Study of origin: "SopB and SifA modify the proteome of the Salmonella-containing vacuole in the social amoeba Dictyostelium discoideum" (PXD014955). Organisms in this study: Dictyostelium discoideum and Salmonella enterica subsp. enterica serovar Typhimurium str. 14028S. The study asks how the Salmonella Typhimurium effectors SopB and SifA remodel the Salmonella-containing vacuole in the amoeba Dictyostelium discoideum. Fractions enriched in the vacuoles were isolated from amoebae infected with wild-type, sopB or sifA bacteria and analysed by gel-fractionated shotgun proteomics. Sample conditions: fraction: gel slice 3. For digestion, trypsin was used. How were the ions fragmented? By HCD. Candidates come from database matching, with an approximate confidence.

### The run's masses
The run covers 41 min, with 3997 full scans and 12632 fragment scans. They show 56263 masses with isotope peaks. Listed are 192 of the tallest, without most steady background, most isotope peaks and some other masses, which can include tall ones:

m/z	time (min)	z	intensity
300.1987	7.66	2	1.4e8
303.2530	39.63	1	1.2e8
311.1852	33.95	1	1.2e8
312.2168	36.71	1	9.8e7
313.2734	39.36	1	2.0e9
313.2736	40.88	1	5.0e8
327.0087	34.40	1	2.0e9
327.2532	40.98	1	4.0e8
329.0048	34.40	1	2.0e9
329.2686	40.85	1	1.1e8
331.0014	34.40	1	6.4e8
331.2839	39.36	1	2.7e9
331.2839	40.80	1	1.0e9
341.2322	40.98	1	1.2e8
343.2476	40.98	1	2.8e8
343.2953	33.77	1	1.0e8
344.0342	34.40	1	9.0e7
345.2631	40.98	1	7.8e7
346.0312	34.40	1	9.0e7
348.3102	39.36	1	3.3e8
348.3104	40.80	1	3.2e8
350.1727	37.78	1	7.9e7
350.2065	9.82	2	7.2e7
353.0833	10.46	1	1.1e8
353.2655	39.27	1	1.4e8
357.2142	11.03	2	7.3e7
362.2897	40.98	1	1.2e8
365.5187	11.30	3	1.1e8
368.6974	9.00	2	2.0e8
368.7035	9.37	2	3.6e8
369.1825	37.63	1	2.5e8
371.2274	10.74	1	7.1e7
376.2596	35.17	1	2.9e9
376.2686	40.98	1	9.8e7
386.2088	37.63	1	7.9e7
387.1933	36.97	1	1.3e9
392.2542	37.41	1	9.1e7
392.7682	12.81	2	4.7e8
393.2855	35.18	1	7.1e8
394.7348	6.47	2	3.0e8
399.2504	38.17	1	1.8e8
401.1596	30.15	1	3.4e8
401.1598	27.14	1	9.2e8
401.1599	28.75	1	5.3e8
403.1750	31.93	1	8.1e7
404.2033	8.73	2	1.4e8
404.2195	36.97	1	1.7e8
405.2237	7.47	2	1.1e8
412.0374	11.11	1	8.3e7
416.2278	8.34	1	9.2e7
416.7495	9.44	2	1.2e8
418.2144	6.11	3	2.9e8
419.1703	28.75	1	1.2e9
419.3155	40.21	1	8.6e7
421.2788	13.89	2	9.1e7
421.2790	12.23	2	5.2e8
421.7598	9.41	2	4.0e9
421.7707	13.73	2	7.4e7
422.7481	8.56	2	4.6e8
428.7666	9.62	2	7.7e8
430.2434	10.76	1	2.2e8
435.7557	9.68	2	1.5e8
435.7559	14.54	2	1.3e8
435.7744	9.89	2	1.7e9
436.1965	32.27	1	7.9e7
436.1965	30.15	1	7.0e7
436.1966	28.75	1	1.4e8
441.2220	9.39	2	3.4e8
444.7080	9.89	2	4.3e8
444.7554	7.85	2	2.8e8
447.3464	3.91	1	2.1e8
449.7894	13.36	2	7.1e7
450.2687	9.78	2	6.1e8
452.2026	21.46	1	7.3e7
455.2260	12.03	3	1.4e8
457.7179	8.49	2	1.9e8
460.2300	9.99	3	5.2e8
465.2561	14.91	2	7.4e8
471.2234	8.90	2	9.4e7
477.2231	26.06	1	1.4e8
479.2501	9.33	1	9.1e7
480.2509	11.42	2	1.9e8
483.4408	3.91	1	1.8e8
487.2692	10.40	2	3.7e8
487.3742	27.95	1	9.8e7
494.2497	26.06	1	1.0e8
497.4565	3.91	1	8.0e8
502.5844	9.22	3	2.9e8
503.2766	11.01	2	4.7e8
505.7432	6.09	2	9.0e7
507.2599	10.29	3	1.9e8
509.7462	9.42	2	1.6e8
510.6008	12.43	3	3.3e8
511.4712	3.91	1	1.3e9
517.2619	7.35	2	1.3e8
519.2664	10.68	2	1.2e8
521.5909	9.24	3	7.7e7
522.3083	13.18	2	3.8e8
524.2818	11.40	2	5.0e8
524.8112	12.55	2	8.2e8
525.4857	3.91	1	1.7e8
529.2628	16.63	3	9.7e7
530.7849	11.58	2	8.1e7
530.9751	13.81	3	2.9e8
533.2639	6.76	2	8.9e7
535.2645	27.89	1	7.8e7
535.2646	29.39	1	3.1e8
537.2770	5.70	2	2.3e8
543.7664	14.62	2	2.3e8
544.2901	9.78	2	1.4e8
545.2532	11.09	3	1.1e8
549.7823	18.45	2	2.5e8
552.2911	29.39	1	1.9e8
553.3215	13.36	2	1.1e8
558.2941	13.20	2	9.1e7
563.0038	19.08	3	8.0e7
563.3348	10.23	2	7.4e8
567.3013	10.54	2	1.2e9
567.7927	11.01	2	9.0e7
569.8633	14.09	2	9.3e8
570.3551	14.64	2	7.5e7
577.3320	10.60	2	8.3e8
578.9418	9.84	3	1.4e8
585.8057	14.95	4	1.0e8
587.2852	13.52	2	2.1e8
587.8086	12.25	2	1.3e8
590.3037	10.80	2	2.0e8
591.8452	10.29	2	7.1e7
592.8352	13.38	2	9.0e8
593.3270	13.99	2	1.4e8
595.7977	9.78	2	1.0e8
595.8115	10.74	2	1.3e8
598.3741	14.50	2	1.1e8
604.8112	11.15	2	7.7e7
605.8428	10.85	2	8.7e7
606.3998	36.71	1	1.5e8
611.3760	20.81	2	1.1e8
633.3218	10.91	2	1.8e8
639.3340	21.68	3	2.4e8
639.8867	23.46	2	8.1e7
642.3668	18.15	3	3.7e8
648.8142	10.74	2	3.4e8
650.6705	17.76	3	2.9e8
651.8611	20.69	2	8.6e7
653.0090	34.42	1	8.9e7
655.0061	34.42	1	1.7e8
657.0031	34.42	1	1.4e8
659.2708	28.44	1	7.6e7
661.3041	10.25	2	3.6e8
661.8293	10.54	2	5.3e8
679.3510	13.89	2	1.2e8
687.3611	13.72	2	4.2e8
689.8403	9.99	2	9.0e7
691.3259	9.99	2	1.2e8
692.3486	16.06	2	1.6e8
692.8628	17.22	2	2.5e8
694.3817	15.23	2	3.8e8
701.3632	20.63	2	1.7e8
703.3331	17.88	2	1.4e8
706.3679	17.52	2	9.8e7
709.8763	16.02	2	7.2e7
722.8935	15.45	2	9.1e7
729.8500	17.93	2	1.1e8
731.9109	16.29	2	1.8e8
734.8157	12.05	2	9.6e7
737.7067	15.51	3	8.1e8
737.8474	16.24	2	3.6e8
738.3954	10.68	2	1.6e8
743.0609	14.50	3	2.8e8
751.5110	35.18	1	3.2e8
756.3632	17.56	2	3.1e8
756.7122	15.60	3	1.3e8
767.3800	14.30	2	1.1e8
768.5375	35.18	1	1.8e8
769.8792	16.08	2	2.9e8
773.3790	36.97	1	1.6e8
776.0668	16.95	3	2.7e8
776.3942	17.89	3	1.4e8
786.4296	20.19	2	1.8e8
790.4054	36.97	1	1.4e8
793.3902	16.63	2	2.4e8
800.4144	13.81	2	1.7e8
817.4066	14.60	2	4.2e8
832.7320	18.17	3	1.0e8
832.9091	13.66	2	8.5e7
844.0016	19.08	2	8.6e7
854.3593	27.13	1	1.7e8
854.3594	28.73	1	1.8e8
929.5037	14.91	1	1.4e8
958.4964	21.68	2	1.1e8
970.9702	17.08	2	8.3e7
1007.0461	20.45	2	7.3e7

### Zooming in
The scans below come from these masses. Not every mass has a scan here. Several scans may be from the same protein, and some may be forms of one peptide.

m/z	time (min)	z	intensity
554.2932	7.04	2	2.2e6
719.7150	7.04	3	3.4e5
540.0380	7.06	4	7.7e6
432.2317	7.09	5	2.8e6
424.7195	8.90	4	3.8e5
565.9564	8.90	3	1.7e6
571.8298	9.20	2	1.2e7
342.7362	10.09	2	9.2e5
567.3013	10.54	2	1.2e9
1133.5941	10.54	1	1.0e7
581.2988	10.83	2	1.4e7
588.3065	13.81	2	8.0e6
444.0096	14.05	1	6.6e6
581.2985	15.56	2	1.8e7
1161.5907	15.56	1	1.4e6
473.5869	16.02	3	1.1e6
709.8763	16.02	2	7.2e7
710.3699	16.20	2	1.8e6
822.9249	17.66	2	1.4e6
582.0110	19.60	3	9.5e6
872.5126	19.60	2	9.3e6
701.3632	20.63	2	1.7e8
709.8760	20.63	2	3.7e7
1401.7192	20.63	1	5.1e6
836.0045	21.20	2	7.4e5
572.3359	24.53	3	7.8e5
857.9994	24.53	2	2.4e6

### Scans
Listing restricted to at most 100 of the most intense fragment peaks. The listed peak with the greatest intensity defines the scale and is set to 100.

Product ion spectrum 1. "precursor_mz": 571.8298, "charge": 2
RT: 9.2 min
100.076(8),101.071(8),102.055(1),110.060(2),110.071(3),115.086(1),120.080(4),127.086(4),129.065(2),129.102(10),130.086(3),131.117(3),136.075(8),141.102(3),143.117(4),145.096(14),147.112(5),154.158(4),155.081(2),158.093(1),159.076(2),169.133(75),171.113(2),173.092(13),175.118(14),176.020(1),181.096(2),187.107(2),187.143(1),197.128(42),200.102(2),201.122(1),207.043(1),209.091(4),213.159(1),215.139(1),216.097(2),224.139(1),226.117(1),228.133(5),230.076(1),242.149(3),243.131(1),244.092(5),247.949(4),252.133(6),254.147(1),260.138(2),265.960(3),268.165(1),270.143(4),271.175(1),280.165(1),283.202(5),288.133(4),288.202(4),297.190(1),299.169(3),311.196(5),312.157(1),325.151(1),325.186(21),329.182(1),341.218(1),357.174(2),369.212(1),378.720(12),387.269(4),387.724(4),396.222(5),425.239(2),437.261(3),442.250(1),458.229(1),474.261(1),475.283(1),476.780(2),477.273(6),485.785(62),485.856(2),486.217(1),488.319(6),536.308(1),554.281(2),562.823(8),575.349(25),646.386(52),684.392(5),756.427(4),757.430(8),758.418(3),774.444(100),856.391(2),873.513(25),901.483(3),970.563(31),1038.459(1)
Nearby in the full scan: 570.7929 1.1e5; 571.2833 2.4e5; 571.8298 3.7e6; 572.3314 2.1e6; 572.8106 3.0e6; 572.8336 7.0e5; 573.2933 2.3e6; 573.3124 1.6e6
Possible identities:
1. ATPVQASTVIR [0.99]
Ions assigned:
y_7: 774.444
internal-PV-28: 169.133
y_9^2: 485.785
y_6: 646.386
internal-PV: 197.128
y_9: 970.563
y_8: 873.513
y_5: 575.349
internal-PVQ: 325.186
a_2: 145.096
y_1: 175.118
b_2: 173.092
y_7-18^2: 378.720
imm Q: 101.071
prec-18^2: 562.823
y_4: 488.319
y_9-17^2: 477.273
b_3-18: 252.133
internal-PVQA: 396.222
internal-VQ: 228.133
y_3: 387.269
y_7-18: 756.427
y_7^2: 387.724
b_3: 270.143
y_2: 288.202
a_3: 242.149
internal-VQA: 299.169
y_8^2: 437.261
internal-QA: 200.102
internal-AS: 159.076
b_2-18: 155.081
y_9-18^2: 476.780
internal-TV: 201.122
y_10^2: 536.308
b_4: 369.212
y_1-17: 158.093
y_2-17: 271.175
internal-VI: 213.159
a_4: 341.218

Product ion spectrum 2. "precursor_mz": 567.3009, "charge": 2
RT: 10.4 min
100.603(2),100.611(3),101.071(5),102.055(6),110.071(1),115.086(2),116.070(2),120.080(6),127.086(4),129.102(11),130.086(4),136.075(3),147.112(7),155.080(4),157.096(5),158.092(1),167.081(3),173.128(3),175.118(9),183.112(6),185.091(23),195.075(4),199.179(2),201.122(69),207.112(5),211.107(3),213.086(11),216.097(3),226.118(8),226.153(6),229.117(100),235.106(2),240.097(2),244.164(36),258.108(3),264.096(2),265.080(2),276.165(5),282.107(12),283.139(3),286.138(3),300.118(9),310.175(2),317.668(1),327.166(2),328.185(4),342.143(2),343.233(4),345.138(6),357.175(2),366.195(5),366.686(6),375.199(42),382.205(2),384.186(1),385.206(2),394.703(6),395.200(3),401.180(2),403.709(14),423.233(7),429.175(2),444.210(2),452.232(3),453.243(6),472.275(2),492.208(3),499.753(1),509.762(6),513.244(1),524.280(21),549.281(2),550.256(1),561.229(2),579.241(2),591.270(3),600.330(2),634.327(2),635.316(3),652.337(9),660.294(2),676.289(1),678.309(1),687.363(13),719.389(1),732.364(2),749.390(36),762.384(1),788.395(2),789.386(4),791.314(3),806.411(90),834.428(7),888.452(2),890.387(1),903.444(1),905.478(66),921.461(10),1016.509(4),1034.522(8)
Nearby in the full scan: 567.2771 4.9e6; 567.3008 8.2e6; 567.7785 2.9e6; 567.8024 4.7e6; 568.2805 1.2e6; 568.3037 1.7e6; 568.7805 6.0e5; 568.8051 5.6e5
Possible identities:
1. VEVGPQTFTR [0.99]
Ions assigned:
b_2: 229.117
y_7: 806.411
a_2: 201.122
y_8: 905.478
y_6^2: 375.199
y_6: 749.390
y_4: 524.280
y_7^2: 403.709
internal-VG-28: 129.102
y_5: 652.337
y_1: 175.118
y_9: 1034.522
internal-PQ: 226.118
y_3: 423.233
imm E: 102.055
y_8^2: 453.243
y_7-18^2: 394.703
y_6-17^2: 366.686
imm F: 120.080
internal-VG: 157.096
y_6-18^2: 366.195
imm Q: 101.071
y_2: 276.165
y_7-17: 789.386
b_3: 328.185
internal-GP-28: 127.086
y_9-18: 1016.509
internal-GP: 155.080
y_7-17^2: 395.200
b_2-18: 211.107
y_5-17: 635.316
internal-GPQ: 283.139
internal-EVG: 286.138
y_6-17: 732.364
y_7-18: 788.395
y_8-17: 888.452
internal-VGPQ: 382.205
internal-PQT: 327.166
b_4: 385.206
b_3-18: 310.175
y_5-18: 634.327
y_5-18^2: 317.668
y_1-17: 158.092
internal-GPQT: 384.186
Probably mixed in: DPSFSQEVPK/2 at m/z 567.28, with y_1 147.112, b_2 213.086, y_2 244.164, b_3 300.118, y_3 343.233, y_4 472.275, y_5 600.330, y_6 687.363, b_7 791.314, y_7 834.428, b_8 890.387, y_8 921.461

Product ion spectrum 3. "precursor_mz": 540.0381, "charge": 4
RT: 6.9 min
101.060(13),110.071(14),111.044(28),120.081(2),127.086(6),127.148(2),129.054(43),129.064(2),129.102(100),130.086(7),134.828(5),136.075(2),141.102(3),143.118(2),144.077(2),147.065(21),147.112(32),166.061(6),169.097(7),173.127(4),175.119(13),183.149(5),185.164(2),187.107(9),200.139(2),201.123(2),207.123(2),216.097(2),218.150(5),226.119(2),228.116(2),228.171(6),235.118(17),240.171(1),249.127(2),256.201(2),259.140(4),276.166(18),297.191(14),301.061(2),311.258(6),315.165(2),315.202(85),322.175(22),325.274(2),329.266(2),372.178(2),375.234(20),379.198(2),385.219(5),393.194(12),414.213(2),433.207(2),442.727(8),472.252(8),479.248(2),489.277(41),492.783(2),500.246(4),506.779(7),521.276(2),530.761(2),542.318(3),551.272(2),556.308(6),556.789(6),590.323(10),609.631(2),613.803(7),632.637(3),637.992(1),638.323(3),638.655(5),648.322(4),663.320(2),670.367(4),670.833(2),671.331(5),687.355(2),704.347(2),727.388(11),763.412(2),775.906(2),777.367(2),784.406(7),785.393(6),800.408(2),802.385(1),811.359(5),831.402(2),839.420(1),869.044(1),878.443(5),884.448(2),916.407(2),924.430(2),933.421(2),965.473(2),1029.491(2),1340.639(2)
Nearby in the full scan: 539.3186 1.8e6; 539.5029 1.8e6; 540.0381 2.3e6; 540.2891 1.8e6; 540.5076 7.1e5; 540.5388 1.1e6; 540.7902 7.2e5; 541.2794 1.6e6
Possible identities:
1. VKPHHYIHVLDNNTNVTR [0.98]
Ions assigned:
y_4: 489.277
y_3: 375.234
y_2: 276.166
imm H: 110.071
y_1: 175.119
b_12^2: 727.388
y_5: 590.323
y_4-17: 472.252
b_8^2: 506.779
b_13^2: 784.406
b_2: 228.171
b_9^2: 556.308
b_11^2: 670.367
y_2-17: 259.140
internal-PHHYI: 648.322
y_8-17: 916.407
internal-TNV: 315.165
imm Y: 136.075
internal-PHH: 372.178
internal-HHYI: 551.272
y_9-17: 1029.491
b_13-17^2: 775.906
y_7-18: 800.408
y_8: 933.421
internal-HYI: 414.213
y_16^2: 965.473
y_14-18^2: 839.420

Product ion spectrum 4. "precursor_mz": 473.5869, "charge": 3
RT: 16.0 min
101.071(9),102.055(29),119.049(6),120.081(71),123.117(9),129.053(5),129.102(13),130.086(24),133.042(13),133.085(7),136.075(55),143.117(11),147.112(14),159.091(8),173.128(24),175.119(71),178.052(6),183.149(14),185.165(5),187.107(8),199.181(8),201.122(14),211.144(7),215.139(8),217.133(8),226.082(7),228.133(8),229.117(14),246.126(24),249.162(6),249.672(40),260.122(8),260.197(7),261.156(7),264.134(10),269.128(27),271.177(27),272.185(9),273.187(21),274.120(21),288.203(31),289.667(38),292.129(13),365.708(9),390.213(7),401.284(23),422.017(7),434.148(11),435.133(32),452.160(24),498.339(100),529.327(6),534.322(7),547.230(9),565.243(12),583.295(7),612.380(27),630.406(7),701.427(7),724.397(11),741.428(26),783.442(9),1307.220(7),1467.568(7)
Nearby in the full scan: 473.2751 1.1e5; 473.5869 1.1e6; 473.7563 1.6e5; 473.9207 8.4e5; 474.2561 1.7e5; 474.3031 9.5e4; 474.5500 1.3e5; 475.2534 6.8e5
Possible identities:
1. QYC(+57.02)IIENPIIR [0.99]
Ions assigned:
y_4: 498.339
y_1: 175.119
imm Y: 136.075
y_4^2: 249.672
b_3-17: 435.133
y_2: 288.203
imm E: 102.055
y_5: 612.380
y_2-17: 271.177
y_6: 741.428
b_3: 452.160
y_3: 401.284
b_2-18: 274.120
internal-PI-28: 183.149
imm C(cam): 133.042
b_2: 292.129
b_4: 565.243
b_3-18: 434.148
y_6-17: 724.397
a_2: 264.134
b_4-18: 547.230
a_1: 101.071
internal-PI: 211.144

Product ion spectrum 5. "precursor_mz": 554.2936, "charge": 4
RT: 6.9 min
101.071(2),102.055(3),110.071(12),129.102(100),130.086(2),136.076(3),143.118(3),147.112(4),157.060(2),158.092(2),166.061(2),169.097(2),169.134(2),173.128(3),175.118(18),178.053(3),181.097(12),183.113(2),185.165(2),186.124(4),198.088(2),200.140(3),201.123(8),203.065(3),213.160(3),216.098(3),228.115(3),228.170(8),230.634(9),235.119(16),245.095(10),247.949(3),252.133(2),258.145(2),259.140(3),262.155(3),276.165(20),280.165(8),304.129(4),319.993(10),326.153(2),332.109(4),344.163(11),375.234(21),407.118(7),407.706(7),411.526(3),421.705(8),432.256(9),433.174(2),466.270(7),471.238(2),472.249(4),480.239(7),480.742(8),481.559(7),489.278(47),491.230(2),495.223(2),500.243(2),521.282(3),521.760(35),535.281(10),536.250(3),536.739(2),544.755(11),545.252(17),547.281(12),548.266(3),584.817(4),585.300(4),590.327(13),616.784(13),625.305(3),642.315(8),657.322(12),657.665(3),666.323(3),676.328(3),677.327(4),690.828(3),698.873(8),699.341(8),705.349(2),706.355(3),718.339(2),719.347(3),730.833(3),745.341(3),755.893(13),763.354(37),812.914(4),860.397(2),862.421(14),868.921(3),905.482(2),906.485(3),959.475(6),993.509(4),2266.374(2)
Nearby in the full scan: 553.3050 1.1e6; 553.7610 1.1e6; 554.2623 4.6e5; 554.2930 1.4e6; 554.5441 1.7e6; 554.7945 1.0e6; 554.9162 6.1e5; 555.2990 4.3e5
Possible identities:
1. VKPH(+57.02)HYIHVLDNNTNVTR [0.25]
2. VKPHH(+57.02)YIHVLDNNTNVTR [0.25]
3. VKPHHYIH(+57.02)VLDNNTNVTR [0.20]
Ions assigned, assuming the first:
y_4: 489.278
y_3: 375.234
y_2: 276.165
y_1: 175.118
y_5: 590.327
b_12^2: 755.893
imm H: 110.071
b_8^2: 535.281
b_11^2: 698.873
b_2: 228.170
b_9^2: 584.817
y_4-17: 472.249
b_13^2: 812.914
imm Y: 136.076
y_2-17: 259.140
y_1-17: 158.092

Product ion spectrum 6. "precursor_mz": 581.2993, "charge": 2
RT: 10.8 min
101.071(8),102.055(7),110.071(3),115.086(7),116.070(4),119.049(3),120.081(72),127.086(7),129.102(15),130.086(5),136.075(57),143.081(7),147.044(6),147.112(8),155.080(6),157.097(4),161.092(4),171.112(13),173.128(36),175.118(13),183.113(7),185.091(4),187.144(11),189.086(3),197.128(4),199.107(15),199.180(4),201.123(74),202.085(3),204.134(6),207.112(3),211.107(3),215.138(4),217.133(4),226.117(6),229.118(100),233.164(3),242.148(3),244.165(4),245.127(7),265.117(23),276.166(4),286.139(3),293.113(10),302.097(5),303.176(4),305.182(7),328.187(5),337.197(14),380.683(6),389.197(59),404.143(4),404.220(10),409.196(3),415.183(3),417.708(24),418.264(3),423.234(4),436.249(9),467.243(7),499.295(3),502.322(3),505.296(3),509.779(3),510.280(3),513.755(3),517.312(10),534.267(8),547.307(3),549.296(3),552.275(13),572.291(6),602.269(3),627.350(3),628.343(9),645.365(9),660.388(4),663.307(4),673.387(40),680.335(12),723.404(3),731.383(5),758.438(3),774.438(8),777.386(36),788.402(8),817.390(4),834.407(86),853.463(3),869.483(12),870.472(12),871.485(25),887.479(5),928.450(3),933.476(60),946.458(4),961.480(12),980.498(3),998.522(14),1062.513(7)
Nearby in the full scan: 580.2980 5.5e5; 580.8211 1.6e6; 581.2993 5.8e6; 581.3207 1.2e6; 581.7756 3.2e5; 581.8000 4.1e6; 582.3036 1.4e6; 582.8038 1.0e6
Relative to scan 2, this peptide measures about 28.00 Da heavier. The peaks in common include scan 2's b_2, b_3, y_1, y_2 and y_3. Shifted by that mass, divided by the ion's charge: that scan's y_4 to 552.275, y_5 to 680.335, y_6 to 777.386, y_6^2 to 389.197, y_7 to 834.407.
Possible identities:
1. VEVGPQT(+27.99)FTR [0.90]
Ions assigned:
b_2: 229.118
y_7: 834.407
a_2: 201.123
imm F: 120.081
y_8: 933.476
y_6^2: 389.197
y_6: 777.386
y_7^2: 417.708
internal-VG-28: 129.102
y_4: 552.275
y_1: 175.118
y_5: 680.335
y_4-18: 534.267
imm Q: 101.071
imm E: 102.055
internal-GP-28: 127.086
y_8^2: 467.243
y_9: 1062.513
y_6-17^2: 380.683
prec-18^2: 572.291
internal-GP: 155.080
internal-PQ: 226.117
b_3: 328.187
y_3: 423.234
y_5-17: 663.307
internal-VG: 157.097
y_2: 276.166
y_7-17^2: 409.196
b_2-18: 211.107
internal-EVG: 286.139

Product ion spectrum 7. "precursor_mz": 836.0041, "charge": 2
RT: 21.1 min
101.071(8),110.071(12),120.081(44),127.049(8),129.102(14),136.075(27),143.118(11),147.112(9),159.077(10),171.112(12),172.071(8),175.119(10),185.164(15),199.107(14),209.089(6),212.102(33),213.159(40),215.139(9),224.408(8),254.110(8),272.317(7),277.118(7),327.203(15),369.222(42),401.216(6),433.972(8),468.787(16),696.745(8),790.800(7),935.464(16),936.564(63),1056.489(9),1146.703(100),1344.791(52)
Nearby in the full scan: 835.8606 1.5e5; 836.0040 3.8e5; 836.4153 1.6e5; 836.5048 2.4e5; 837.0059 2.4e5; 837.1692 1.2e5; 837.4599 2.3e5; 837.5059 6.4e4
Possible identities:
1. VLNPTPLPMILIPPR [0.90]
Ions assigned:
y_10: 1146.703
y_8: 936.564
y_12: 1344.791
y_3: 369.222
b_2: 213.159
internal-NP: 212.102
y_8^2: 468.787
b_3: 327.203
a_2: 185.164
internal-PT: 199.107
internal-PT-28: 171.112
y_1: 175.119

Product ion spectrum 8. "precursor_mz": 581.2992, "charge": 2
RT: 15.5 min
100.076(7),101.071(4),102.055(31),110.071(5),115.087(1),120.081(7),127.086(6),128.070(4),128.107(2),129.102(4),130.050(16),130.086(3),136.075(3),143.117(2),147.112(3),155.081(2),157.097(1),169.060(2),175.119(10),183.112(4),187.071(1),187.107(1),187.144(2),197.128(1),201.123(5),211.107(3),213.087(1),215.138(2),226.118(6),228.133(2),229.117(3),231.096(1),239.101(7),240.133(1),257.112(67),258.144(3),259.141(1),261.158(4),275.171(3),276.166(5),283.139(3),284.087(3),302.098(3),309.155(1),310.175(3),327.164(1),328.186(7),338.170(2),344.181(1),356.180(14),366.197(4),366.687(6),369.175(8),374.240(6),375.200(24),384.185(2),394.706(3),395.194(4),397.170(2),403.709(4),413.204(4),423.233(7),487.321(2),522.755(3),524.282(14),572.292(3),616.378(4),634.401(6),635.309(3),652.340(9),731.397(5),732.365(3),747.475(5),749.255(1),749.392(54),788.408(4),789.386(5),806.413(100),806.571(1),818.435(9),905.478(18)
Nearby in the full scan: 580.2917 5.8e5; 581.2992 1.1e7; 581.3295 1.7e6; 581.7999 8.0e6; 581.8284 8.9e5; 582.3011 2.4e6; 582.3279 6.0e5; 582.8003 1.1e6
The same precursor as scan 6, but 5 min later. A modification may sit on another residue here, which would move the fragments between the two sites. Recurring here: scan 6's y_1, y_2 and y_3.
Possible identities:
1. (+27.99)-VEVGPQTFTR [0.85]
Ions assigned:
y_7: 806.413
b_2: 257.112
y_6: 749.392
imm E: 102.055
y_6^2: 375.200
y_8: 905.478
b_3: 356.180
y_4: 524.282
y_1: 175.119
y_5: 652.340
a_3: 328.186
b_2-18: 239.101
a_1: 100.076
y_3: 423.233
imm F: 120.081
internal-PQ: 226.118
y_6-17^2: 366.687
internal-GP-28: 127.086
y_7-17: 789.386
y_2: 276.166
b_1: 128.070
y_6-18^2: 366.197
y_7-18: 788.408
b_4: 413.204
y_7^2: 403.709
imm Q: 101.071
b_4-18: 395.194
internal-VG-28: 129.102
y_5-17: 635.309
y_7-18^2: 394.706
internal-GPQ: 283.139
a_2: 229.117
y_6-17: 732.365
prec-18^2: 572.292
b_3-18: 338.170
internal-GP: 155.081
internal-GPQT: 384.185
internal-PQT-18: 309.155
internal-PQT: 327.164
internal-VG: 157.097
y_2-17: 259.141

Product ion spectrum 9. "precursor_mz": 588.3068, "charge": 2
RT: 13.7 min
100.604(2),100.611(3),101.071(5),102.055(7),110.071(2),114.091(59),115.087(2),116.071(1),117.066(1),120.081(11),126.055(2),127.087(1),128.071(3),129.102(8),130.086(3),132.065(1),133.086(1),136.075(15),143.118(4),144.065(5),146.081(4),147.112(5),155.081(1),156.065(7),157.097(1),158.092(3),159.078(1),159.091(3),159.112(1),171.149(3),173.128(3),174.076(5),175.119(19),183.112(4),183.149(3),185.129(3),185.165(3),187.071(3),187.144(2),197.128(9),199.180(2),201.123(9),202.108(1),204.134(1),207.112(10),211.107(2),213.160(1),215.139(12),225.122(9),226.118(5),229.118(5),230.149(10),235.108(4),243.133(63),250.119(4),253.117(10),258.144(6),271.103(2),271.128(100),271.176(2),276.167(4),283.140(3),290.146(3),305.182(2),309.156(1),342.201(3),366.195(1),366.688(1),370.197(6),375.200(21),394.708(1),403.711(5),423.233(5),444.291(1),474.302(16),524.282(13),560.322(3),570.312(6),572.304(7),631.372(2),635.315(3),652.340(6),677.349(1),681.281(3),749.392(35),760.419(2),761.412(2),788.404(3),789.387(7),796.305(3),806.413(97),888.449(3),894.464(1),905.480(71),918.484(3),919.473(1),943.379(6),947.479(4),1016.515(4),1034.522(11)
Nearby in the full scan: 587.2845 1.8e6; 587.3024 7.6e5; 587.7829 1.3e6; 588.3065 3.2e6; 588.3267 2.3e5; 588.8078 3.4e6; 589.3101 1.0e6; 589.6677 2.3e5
Against scan 2, the neutral mass is about 42.01 Da heavier. Recurring here: scan 2's y_3, y_4, y_6, y_6^2, y_7, y_7^2, y_8 and y_9. Moved by the same mass: that scan's b_2 to 271.128, b_3 to 370.197.
Possible identities:
1. (+42.01)-VEVGPQTFTR [0.80]
Ions assigned:
b_2: 271.128
y_7: 806.413
y_8: 905.480
a_2: 243.133
a_1: 114.091
y_6: 749.392
y_6^2: 375.200
y_1: 175.119
y_4: 524.282
y_9: 1034.522
imm F: 120.081
b_2-18: 253.117
internal-EV-28: 201.123
internal-VG-28: 129.102
imm E: 102.055
y_7-17: 789.387
b_3: 370.197
internal-EV: 229.118
internal-PQ: 226.118
imm Q: 101.071
y_3: 423.233
y_7^2: 403.711
y_2: 276.167
y_9-18: 1016.515
y_7-18: 788.404
internal-GPQ: 283.140
a_3: 342.201
y_1-17: 158.092
y_8-17: 888.449
internal-EV-18: 211.107
y_6-17^2: 366.688
internal-GP: 155.081
y_6-18^2: 366.195
internal-GP-28: 127.087
internal-VG: 157.097
y_7-18^2: 394.708

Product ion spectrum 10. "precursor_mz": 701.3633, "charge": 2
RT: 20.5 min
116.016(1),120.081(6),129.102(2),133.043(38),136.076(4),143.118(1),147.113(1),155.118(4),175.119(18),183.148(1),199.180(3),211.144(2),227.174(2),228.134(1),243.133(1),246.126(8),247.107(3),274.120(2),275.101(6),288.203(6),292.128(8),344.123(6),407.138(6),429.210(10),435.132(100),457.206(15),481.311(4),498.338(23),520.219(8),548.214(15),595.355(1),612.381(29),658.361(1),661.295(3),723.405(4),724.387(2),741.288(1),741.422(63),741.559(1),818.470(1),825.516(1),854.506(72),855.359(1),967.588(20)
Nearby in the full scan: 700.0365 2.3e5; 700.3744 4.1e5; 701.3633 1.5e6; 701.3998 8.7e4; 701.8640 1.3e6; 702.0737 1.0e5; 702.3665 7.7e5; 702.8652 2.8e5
Relative to scan 4, the neutral mass is about 17.03 Da lighter. Recurring here: that scan's y_1, y_2, y_4, y_5 and y_6. Shifted by that mass: that scan's b_2 to 275.101, b_3 to 435.132, b_4 to 548.214.
Possible identities:
1. (-17.03)-QYC(+57.02)IIENPIIR [0.99]
Ions assigned:
b_3: 435.132
y_7: 854.506
y_6: 741.422
imm C(cam): 133.043
y_5: 612.381
y_4: 498.338
y_8: 967.588
y_1: 175.119
b_4: 548.214
internal-C(+57.02)I-28: 246.126
a_4: 520.219
a_3: 407.138
y_2: 288.203
b_2: 275.101
y_4-17: 481.311
imm Y: 136.076
y_6-18: 723.405
b_5: 661.295
a_2: 247.107
internal-II-28: 199.180
internal-C(+57.02)I: 274.120
internal-PI: 211.144
internal-II: 227.174
internal-IE: 243.133
internal-PI-28: 183.148
y_5-17: 595.355

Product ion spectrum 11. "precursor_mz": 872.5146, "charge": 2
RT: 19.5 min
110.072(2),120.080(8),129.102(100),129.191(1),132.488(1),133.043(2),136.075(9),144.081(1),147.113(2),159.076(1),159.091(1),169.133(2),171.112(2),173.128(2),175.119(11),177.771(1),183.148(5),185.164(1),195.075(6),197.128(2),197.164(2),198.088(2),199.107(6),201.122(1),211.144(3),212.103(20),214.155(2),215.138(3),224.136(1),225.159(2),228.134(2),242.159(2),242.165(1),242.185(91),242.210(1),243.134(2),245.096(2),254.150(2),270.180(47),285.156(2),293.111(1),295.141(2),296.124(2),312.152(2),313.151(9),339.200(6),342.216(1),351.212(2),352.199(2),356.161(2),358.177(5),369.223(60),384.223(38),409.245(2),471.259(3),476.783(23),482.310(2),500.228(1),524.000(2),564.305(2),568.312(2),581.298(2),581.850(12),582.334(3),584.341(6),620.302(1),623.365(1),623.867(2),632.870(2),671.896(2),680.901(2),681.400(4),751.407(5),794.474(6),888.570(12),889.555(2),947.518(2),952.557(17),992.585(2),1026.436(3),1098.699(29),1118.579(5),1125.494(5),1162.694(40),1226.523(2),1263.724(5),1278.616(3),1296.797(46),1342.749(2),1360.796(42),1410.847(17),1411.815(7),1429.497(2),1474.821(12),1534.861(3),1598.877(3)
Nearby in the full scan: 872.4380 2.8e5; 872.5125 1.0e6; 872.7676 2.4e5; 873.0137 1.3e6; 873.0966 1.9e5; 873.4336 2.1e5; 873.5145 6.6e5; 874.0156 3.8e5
Possible identities:
1. (+57.02)-VLNPTPLPM(+15.99)ILIPPR [0.85]
Ions assigned:
a_1: 129.102
a_2: 242.185
y_3: 369.223
b_2: 270.180
y_12-64: 1296.797
y_12: 1360.796
y_10: 1162.694
b_3: 384.223
y_10-64: 1098.699
y_8^2: 476.783
internal-NP: 212.103
y_8: 952.557
y_13-64: 1410.847
y_13: 1474.821
y_10^2: 581.850
y_1: 175.119
internal-NPT: 313.151
internal-PT: 199.107
y_14^2: 794.474
internal-PM(+15.99)ILI: 584.341
internal-PL-28: 183.148
internal-LPM(+15.99): 358.177
y_11: 1263.724
internal-PLPM(+15.99)IL: 681.400
internal-LPM(+15.99)I: 471.259
internal-PL: 211.144
internal-PT-28: 171.112
internal-NPT-18: 295.141
y_12-18^2: 671.896
y_4: 482.310
internal-PLPM(+15.99)I: 568.312
internal-LN: 228.134
y_3-18: 351.212
internal-PTPL: 409.245
internal-PM(+15.99): 245.096
y_12^2: 680.901
b_5-18: 564.305
y_3-17: 352.199
y_11-17^2: 623.867
y_11-18^2: 623.365

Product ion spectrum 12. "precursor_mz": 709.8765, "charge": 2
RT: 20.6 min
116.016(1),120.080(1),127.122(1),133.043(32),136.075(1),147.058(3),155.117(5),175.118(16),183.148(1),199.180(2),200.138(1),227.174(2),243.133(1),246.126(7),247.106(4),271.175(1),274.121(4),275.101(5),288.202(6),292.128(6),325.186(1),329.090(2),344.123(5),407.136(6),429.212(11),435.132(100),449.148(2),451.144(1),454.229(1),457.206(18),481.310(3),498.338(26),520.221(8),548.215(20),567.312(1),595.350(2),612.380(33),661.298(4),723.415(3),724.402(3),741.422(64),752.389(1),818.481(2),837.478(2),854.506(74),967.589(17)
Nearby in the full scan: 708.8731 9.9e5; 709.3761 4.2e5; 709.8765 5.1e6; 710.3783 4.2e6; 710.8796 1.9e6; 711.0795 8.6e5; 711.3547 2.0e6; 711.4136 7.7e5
Same neutral mass as scan 4, in a different charge state, but 5 min later. Recurring here: that scan's b_2, y_1, y_2, y_4, y_5 and y_6.
Possible identities:
1. QYC(+57.02)IIENPIIR [0.99]
Ions assigned:
b_3-17: 435.132
y_7: 854.506
y_6: 741.422
y_5: 612.380
imm C(cam): 133.043
y_4: 498.338
b_4-17: 548.215
y_8: 967.589
y_1: 175.118
b_2: 292.128
y_2: 288.202
b_2-17: 275.101
b_5-17: 661.298
b_2-18: 274.121
y_6-18: 723.415
y_4-17: 481.310
y_6-17: 724.402
internal-II-28: 199.180
y_7-17: 837.478
internal-II: 227.174
y_5-17: 595.350
internal-IE: 243.133
imm Y: 136.075
internal-IENP: 454.229
y_2-17: 271.175
internal-NPI: 325.186

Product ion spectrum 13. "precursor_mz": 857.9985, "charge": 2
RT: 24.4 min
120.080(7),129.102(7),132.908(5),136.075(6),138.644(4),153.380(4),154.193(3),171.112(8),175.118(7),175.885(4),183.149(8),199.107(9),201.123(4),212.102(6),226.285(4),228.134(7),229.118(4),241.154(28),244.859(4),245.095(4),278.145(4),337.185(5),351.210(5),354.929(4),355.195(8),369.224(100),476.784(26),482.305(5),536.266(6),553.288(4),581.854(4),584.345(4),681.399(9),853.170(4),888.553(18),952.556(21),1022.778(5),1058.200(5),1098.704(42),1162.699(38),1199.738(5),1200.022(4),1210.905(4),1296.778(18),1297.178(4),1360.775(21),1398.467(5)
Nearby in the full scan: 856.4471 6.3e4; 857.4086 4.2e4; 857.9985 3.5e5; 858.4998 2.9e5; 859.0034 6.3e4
Relative to scan 11, the neutral mass is about 29.03 Da lighter. Recurring here: that scan's y_1, y_3, y_4, y_8, y_8^2, y_10, y_10^2 and y_12. Moved by the same mass: that scan's b_2 to 241.154, b_3 to 355.195.
Possible identities:
1. (+27.99)-VLNPTPLPM(+15.99)ILIPPR [0.85]
Ions assigned:
y_3: 369.224
y_10-64: 1098.704
y_10: 1162.699
b_2: 241.154
y_8^2: 476.784
y_8: 952.556
y_12: 1360.775
internal-PT: 199.107
internal-PLPM(+15.99)IL: 681.399
b_3: 355.195
internal-PT-28: 171.112
y_1: 175.118
internal-LN: 228.134
b_5-17: 536.266
internal-NP: 212.102
b_3-18: 337.185
y_4: 482.305
y_11-64: 1199.738
y_3-18: 351.210
y_10^2: 581.854
internal-PM(+15.99): 245.095
internal-PM(+15.99)ILI: 584.345
b_5: 553.288

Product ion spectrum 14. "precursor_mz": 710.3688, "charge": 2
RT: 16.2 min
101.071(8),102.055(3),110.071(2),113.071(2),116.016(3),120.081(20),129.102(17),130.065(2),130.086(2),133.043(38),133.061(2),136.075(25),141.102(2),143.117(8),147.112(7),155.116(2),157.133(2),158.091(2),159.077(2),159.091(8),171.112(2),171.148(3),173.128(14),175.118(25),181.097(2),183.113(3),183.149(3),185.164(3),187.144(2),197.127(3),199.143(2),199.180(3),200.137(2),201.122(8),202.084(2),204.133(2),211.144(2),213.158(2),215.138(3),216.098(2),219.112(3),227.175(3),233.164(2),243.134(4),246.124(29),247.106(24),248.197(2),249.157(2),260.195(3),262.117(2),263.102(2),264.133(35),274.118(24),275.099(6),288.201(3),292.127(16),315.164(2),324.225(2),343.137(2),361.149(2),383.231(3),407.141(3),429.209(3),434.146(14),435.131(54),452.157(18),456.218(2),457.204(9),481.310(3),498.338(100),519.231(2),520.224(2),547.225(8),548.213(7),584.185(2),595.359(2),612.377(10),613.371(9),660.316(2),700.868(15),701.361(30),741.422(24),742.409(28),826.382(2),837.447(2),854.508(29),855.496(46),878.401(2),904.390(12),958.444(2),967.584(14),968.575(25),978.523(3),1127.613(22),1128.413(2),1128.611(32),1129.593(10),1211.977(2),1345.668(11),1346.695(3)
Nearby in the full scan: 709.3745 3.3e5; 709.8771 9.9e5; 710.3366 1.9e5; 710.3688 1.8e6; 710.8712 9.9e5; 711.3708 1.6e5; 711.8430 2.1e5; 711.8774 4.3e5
Relative to scan 4, this peptide measures about 0.98 Da heavier. The peaks in common include that scan's b_2, b_3, y_1, y_2 and y_4. Shifted by that mass: that scan's y_5 to 613.371, y_6 to 742.409.
Possible identities:
1. QYC(+57.02)IIEN(+0.98)PIIR [0.95]
Ions assigned:
y_4: 498.338
b_3-17: 435.131
y_7: 855.496
imm C(cam): 133.043
a_2: 264.133
y_9: 1128.611
prec-18^2: 701.361
y_6: 742.409
y_8: 968.575
y_1: 175.118
imm Y: 136.075
b_2-18: 274.118
b_3: 452.157
b_2: 292.127
b_3-18: 434.146
b_7-18: 904.390
y_5: 613.371
a_1: 101.071
b_4-18: 547.225
b_4-17: 548.213
b_2-17: 275.099
internal-IE: 243.134
internal-IE-28: 215.138
y_4-17: 481.310
y_2: 288.201
internal-PI-28: 183.149
internal-II-28: 199.180
internal-II: 227.175
imm E: 102.055
b_5-18: 660.316
y_1-17: 158.091
internal-PII: 324.225
internal-PI: 211.144

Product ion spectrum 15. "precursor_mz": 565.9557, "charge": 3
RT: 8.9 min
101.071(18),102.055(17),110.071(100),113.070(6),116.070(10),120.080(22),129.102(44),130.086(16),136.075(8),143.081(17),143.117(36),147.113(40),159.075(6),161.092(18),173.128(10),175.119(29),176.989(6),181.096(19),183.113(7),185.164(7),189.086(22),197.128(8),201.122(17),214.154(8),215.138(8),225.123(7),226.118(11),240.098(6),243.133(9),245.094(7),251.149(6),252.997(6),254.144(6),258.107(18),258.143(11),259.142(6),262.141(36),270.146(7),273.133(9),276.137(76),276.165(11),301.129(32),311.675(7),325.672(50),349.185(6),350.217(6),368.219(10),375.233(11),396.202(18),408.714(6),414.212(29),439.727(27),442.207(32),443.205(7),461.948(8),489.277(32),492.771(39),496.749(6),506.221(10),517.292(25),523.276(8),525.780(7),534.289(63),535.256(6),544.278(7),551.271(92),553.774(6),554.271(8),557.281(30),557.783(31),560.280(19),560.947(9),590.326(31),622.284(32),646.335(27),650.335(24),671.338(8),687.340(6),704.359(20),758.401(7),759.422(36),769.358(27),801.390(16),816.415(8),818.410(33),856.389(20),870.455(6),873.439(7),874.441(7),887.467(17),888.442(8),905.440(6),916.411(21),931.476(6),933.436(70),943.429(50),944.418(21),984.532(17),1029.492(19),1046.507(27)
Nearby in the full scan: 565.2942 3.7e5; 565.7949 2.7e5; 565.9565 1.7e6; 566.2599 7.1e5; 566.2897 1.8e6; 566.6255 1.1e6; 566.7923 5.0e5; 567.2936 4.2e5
Against scan 3, the neutral mass is about 461.28 Da lighter. Shared peaks include that scan's y_1, y_2, y_3, y_4, y_5 and y_8. Shifted by that mass, divided by the ion's charge: scan 3's b_8^2 to 276.137 (b_4^2 here), b_9^2 to 325.672 (b_5^2 here), b_11^2 to 439.727 (b_7^2 here), b_12^2 to 496.749 (b_8^2 here), b_13^2 to 553.774 (b_9^2 here).
Possible identities:
1. HYIHVLDNNTNVTR [0.99]
Ions assigned:
imm H: 110.071
b_4: 551.271
b_4^2: 276.137
y_8: 933.436
b_5^2: 325.672
y_7: 818.410
b_2: 301.129
y_4: 489.277
y_5: 590.326
y_1: 175.119
b_3: 414.212
b_7^2: 439.727
y_9: 1046.507
b_5: 650.335
y_8-17: 916.411
y_6: 704.359
y_9-17: 1029.492
prec-17^3: 560.280
b_3-18: 396.202
internal-VT: 201.122
y_7-17: 801.390
y_2: 276.165
y_3: 375.233
internal-VT-28: 173.128
a_2: 273.133
b_9^2 iso1: 554.271
a_4: 523.276
imm Y: 136.075
internal-VT-18: 183.113
b_9^2: 553.774
internal-IHV: 350.217
internal-IH: 251.149
y_6-17: 687.340
y_2-17: 259.142
b_8^2: 496.749

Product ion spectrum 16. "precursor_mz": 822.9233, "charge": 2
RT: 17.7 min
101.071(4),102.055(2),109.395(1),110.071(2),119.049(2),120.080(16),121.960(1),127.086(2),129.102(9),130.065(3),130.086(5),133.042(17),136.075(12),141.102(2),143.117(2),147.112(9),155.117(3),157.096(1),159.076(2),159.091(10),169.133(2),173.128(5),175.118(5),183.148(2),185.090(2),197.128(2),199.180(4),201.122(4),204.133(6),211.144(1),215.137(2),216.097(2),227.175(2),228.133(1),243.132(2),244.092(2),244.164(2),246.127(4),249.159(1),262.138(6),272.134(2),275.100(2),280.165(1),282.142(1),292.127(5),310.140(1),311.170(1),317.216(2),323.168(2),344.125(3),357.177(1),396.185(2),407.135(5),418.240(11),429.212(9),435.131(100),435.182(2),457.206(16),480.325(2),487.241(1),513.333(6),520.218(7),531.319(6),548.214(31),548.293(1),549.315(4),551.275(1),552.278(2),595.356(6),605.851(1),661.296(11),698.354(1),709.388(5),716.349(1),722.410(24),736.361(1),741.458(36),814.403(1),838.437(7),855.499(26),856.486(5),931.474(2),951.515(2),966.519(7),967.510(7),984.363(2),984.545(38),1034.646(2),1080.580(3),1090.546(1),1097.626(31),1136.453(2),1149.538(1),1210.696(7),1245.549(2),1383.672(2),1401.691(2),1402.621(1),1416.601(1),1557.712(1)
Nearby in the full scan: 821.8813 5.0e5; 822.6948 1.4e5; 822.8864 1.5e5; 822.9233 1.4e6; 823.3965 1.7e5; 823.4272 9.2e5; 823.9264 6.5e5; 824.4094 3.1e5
Against scan 10, the neutral mass is about 243.12 Da heavier. Recurring here: scan 10's b_2, b_3, b_4 and b_5. Shifted by that mass: scan 10's y_1 to 418.240 (y_3 here), y_2 to 531.319 (y_4 here), y_4 to 741.458 (y_6 here), y_5 to 855.499 (y_7 here), y_6 to 984.545 (y_8 here).
Possible identities:
1. (-17.03)-QYC(+57.02)IIENPIIRDK [0.99]
Ions assigned:
b_3: 435.131
y_8: 984.545
y_6: 741.458
y_9: 1097.626
b_4: 548.214
y_7: 855.499
imm C(cam): 133.042
imm Y: 136.075
y_3: 418.240
b_5: 661.296
y_1-18: 129.102
y_1: 147.112
y_8-17: 967.510
a_4: 520.218
y_10: 1210.696
internal-PIIRD: 595.356
y_4: 531.319
y_2: 262.138
y_1-17: 130.086
a_3: 407.135
internal-II-28: 199.180
y_9^2: 549.315
imm Q: 101.071
internal-EN: 244.092
internal-PIIR: 480.325
internal-PI-28: 183.148
internal-IE: 243.132
internal-IE-28: 215.137
b_2: 275.100
internal-II: 227.175
internal-EN-28: 216.097
internal-RD: 272.134
imm E: 102.055
prec-17^2: 814.403
internal-IEN: 357.177
y_10^2: 605.851
internal-PI: 211.144

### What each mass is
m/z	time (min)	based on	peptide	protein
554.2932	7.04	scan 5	VKPH(+57.02)HYIHVLDNNTNVTR (only a guess)	mvpB, if the peptide is right
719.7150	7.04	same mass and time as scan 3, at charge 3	VKPHHYIHVLDNNTNVTR	mvpB
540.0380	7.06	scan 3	VKPHHYIHVLDNNTNVTR	mvpB
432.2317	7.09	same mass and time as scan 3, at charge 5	VKPHHYIHVLDNNTNVTR	mvpB
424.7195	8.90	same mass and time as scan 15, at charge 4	HYIHVLDNNTNVTR	mvpB
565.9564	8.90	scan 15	HYIHVLDNNTNVTR	mvpB
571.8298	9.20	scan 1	ATPVQASTVIR	mvpB
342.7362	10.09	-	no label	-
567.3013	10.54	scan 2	VEVGPQTFTR	mvpB (or a close relative)
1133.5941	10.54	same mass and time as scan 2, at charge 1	VEVGPQTFTR	mvpB (or a close relative)
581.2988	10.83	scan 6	VEVGPQT(+27.99)FTR	mvpB (or a close relative)
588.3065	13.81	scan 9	(+42.01)-VEVGPQTFTR (uncertain)	mvpB (or a close relative), if the peptide is right
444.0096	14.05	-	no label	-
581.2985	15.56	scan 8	(+27.99)-VEVGPQTFTR	mvpB (or a close relative)
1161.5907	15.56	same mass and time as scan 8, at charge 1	(+27.99)-VEVGPQTFTR	mvpB (or a close relative)
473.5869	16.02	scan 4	QYC(+57.02)IIENPIIR	mvpB
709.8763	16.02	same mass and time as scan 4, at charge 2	QYC(+57.02)IIENPIIR	mvpB
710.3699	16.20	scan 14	QYC(+57.02)IIEN(+0.98)PIIR	mvpB
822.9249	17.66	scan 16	(-17.03)-QYC(+57.02)IIENPIIRDK	mvpB
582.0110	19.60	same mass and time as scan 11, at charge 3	(+57.02)-VLNPTPLPM(+15.99)ILIPPR	mvpB
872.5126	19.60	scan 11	(+57.02)-VLNPTPLPM(+15.99)ILIPPR	mvpB
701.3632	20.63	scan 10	(-17.03)-QYC(+57.02)IIENPIIR	mvpB
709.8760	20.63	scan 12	QYC(+57.02)IIENPIIR	mvpB
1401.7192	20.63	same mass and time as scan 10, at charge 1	(-17.03)-QYC(+57.02)IIENPIIR	mvpB
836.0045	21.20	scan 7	VLNPTPLPMILIPPR	mvpB
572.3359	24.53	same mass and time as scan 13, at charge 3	(+27.99)-VLNPTPLPM(+15.99)ILIPPR	mvpB
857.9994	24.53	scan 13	(+27.99)-VLNPTPLPM(+15.99)ILIPPR	mvpB

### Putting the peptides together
- Scans 1, 2, 3, 4, 6, 7, 8, 10, 11, 12, 13, 14, 15 and 16: 7 peptides of Major vault protein beta (mvpB, P54659). These scans cover residues 2-40 and 46-73 of its 846 residues. 1 of the peptides could also come from a close relative. Scans 5 and 9 may belong here too.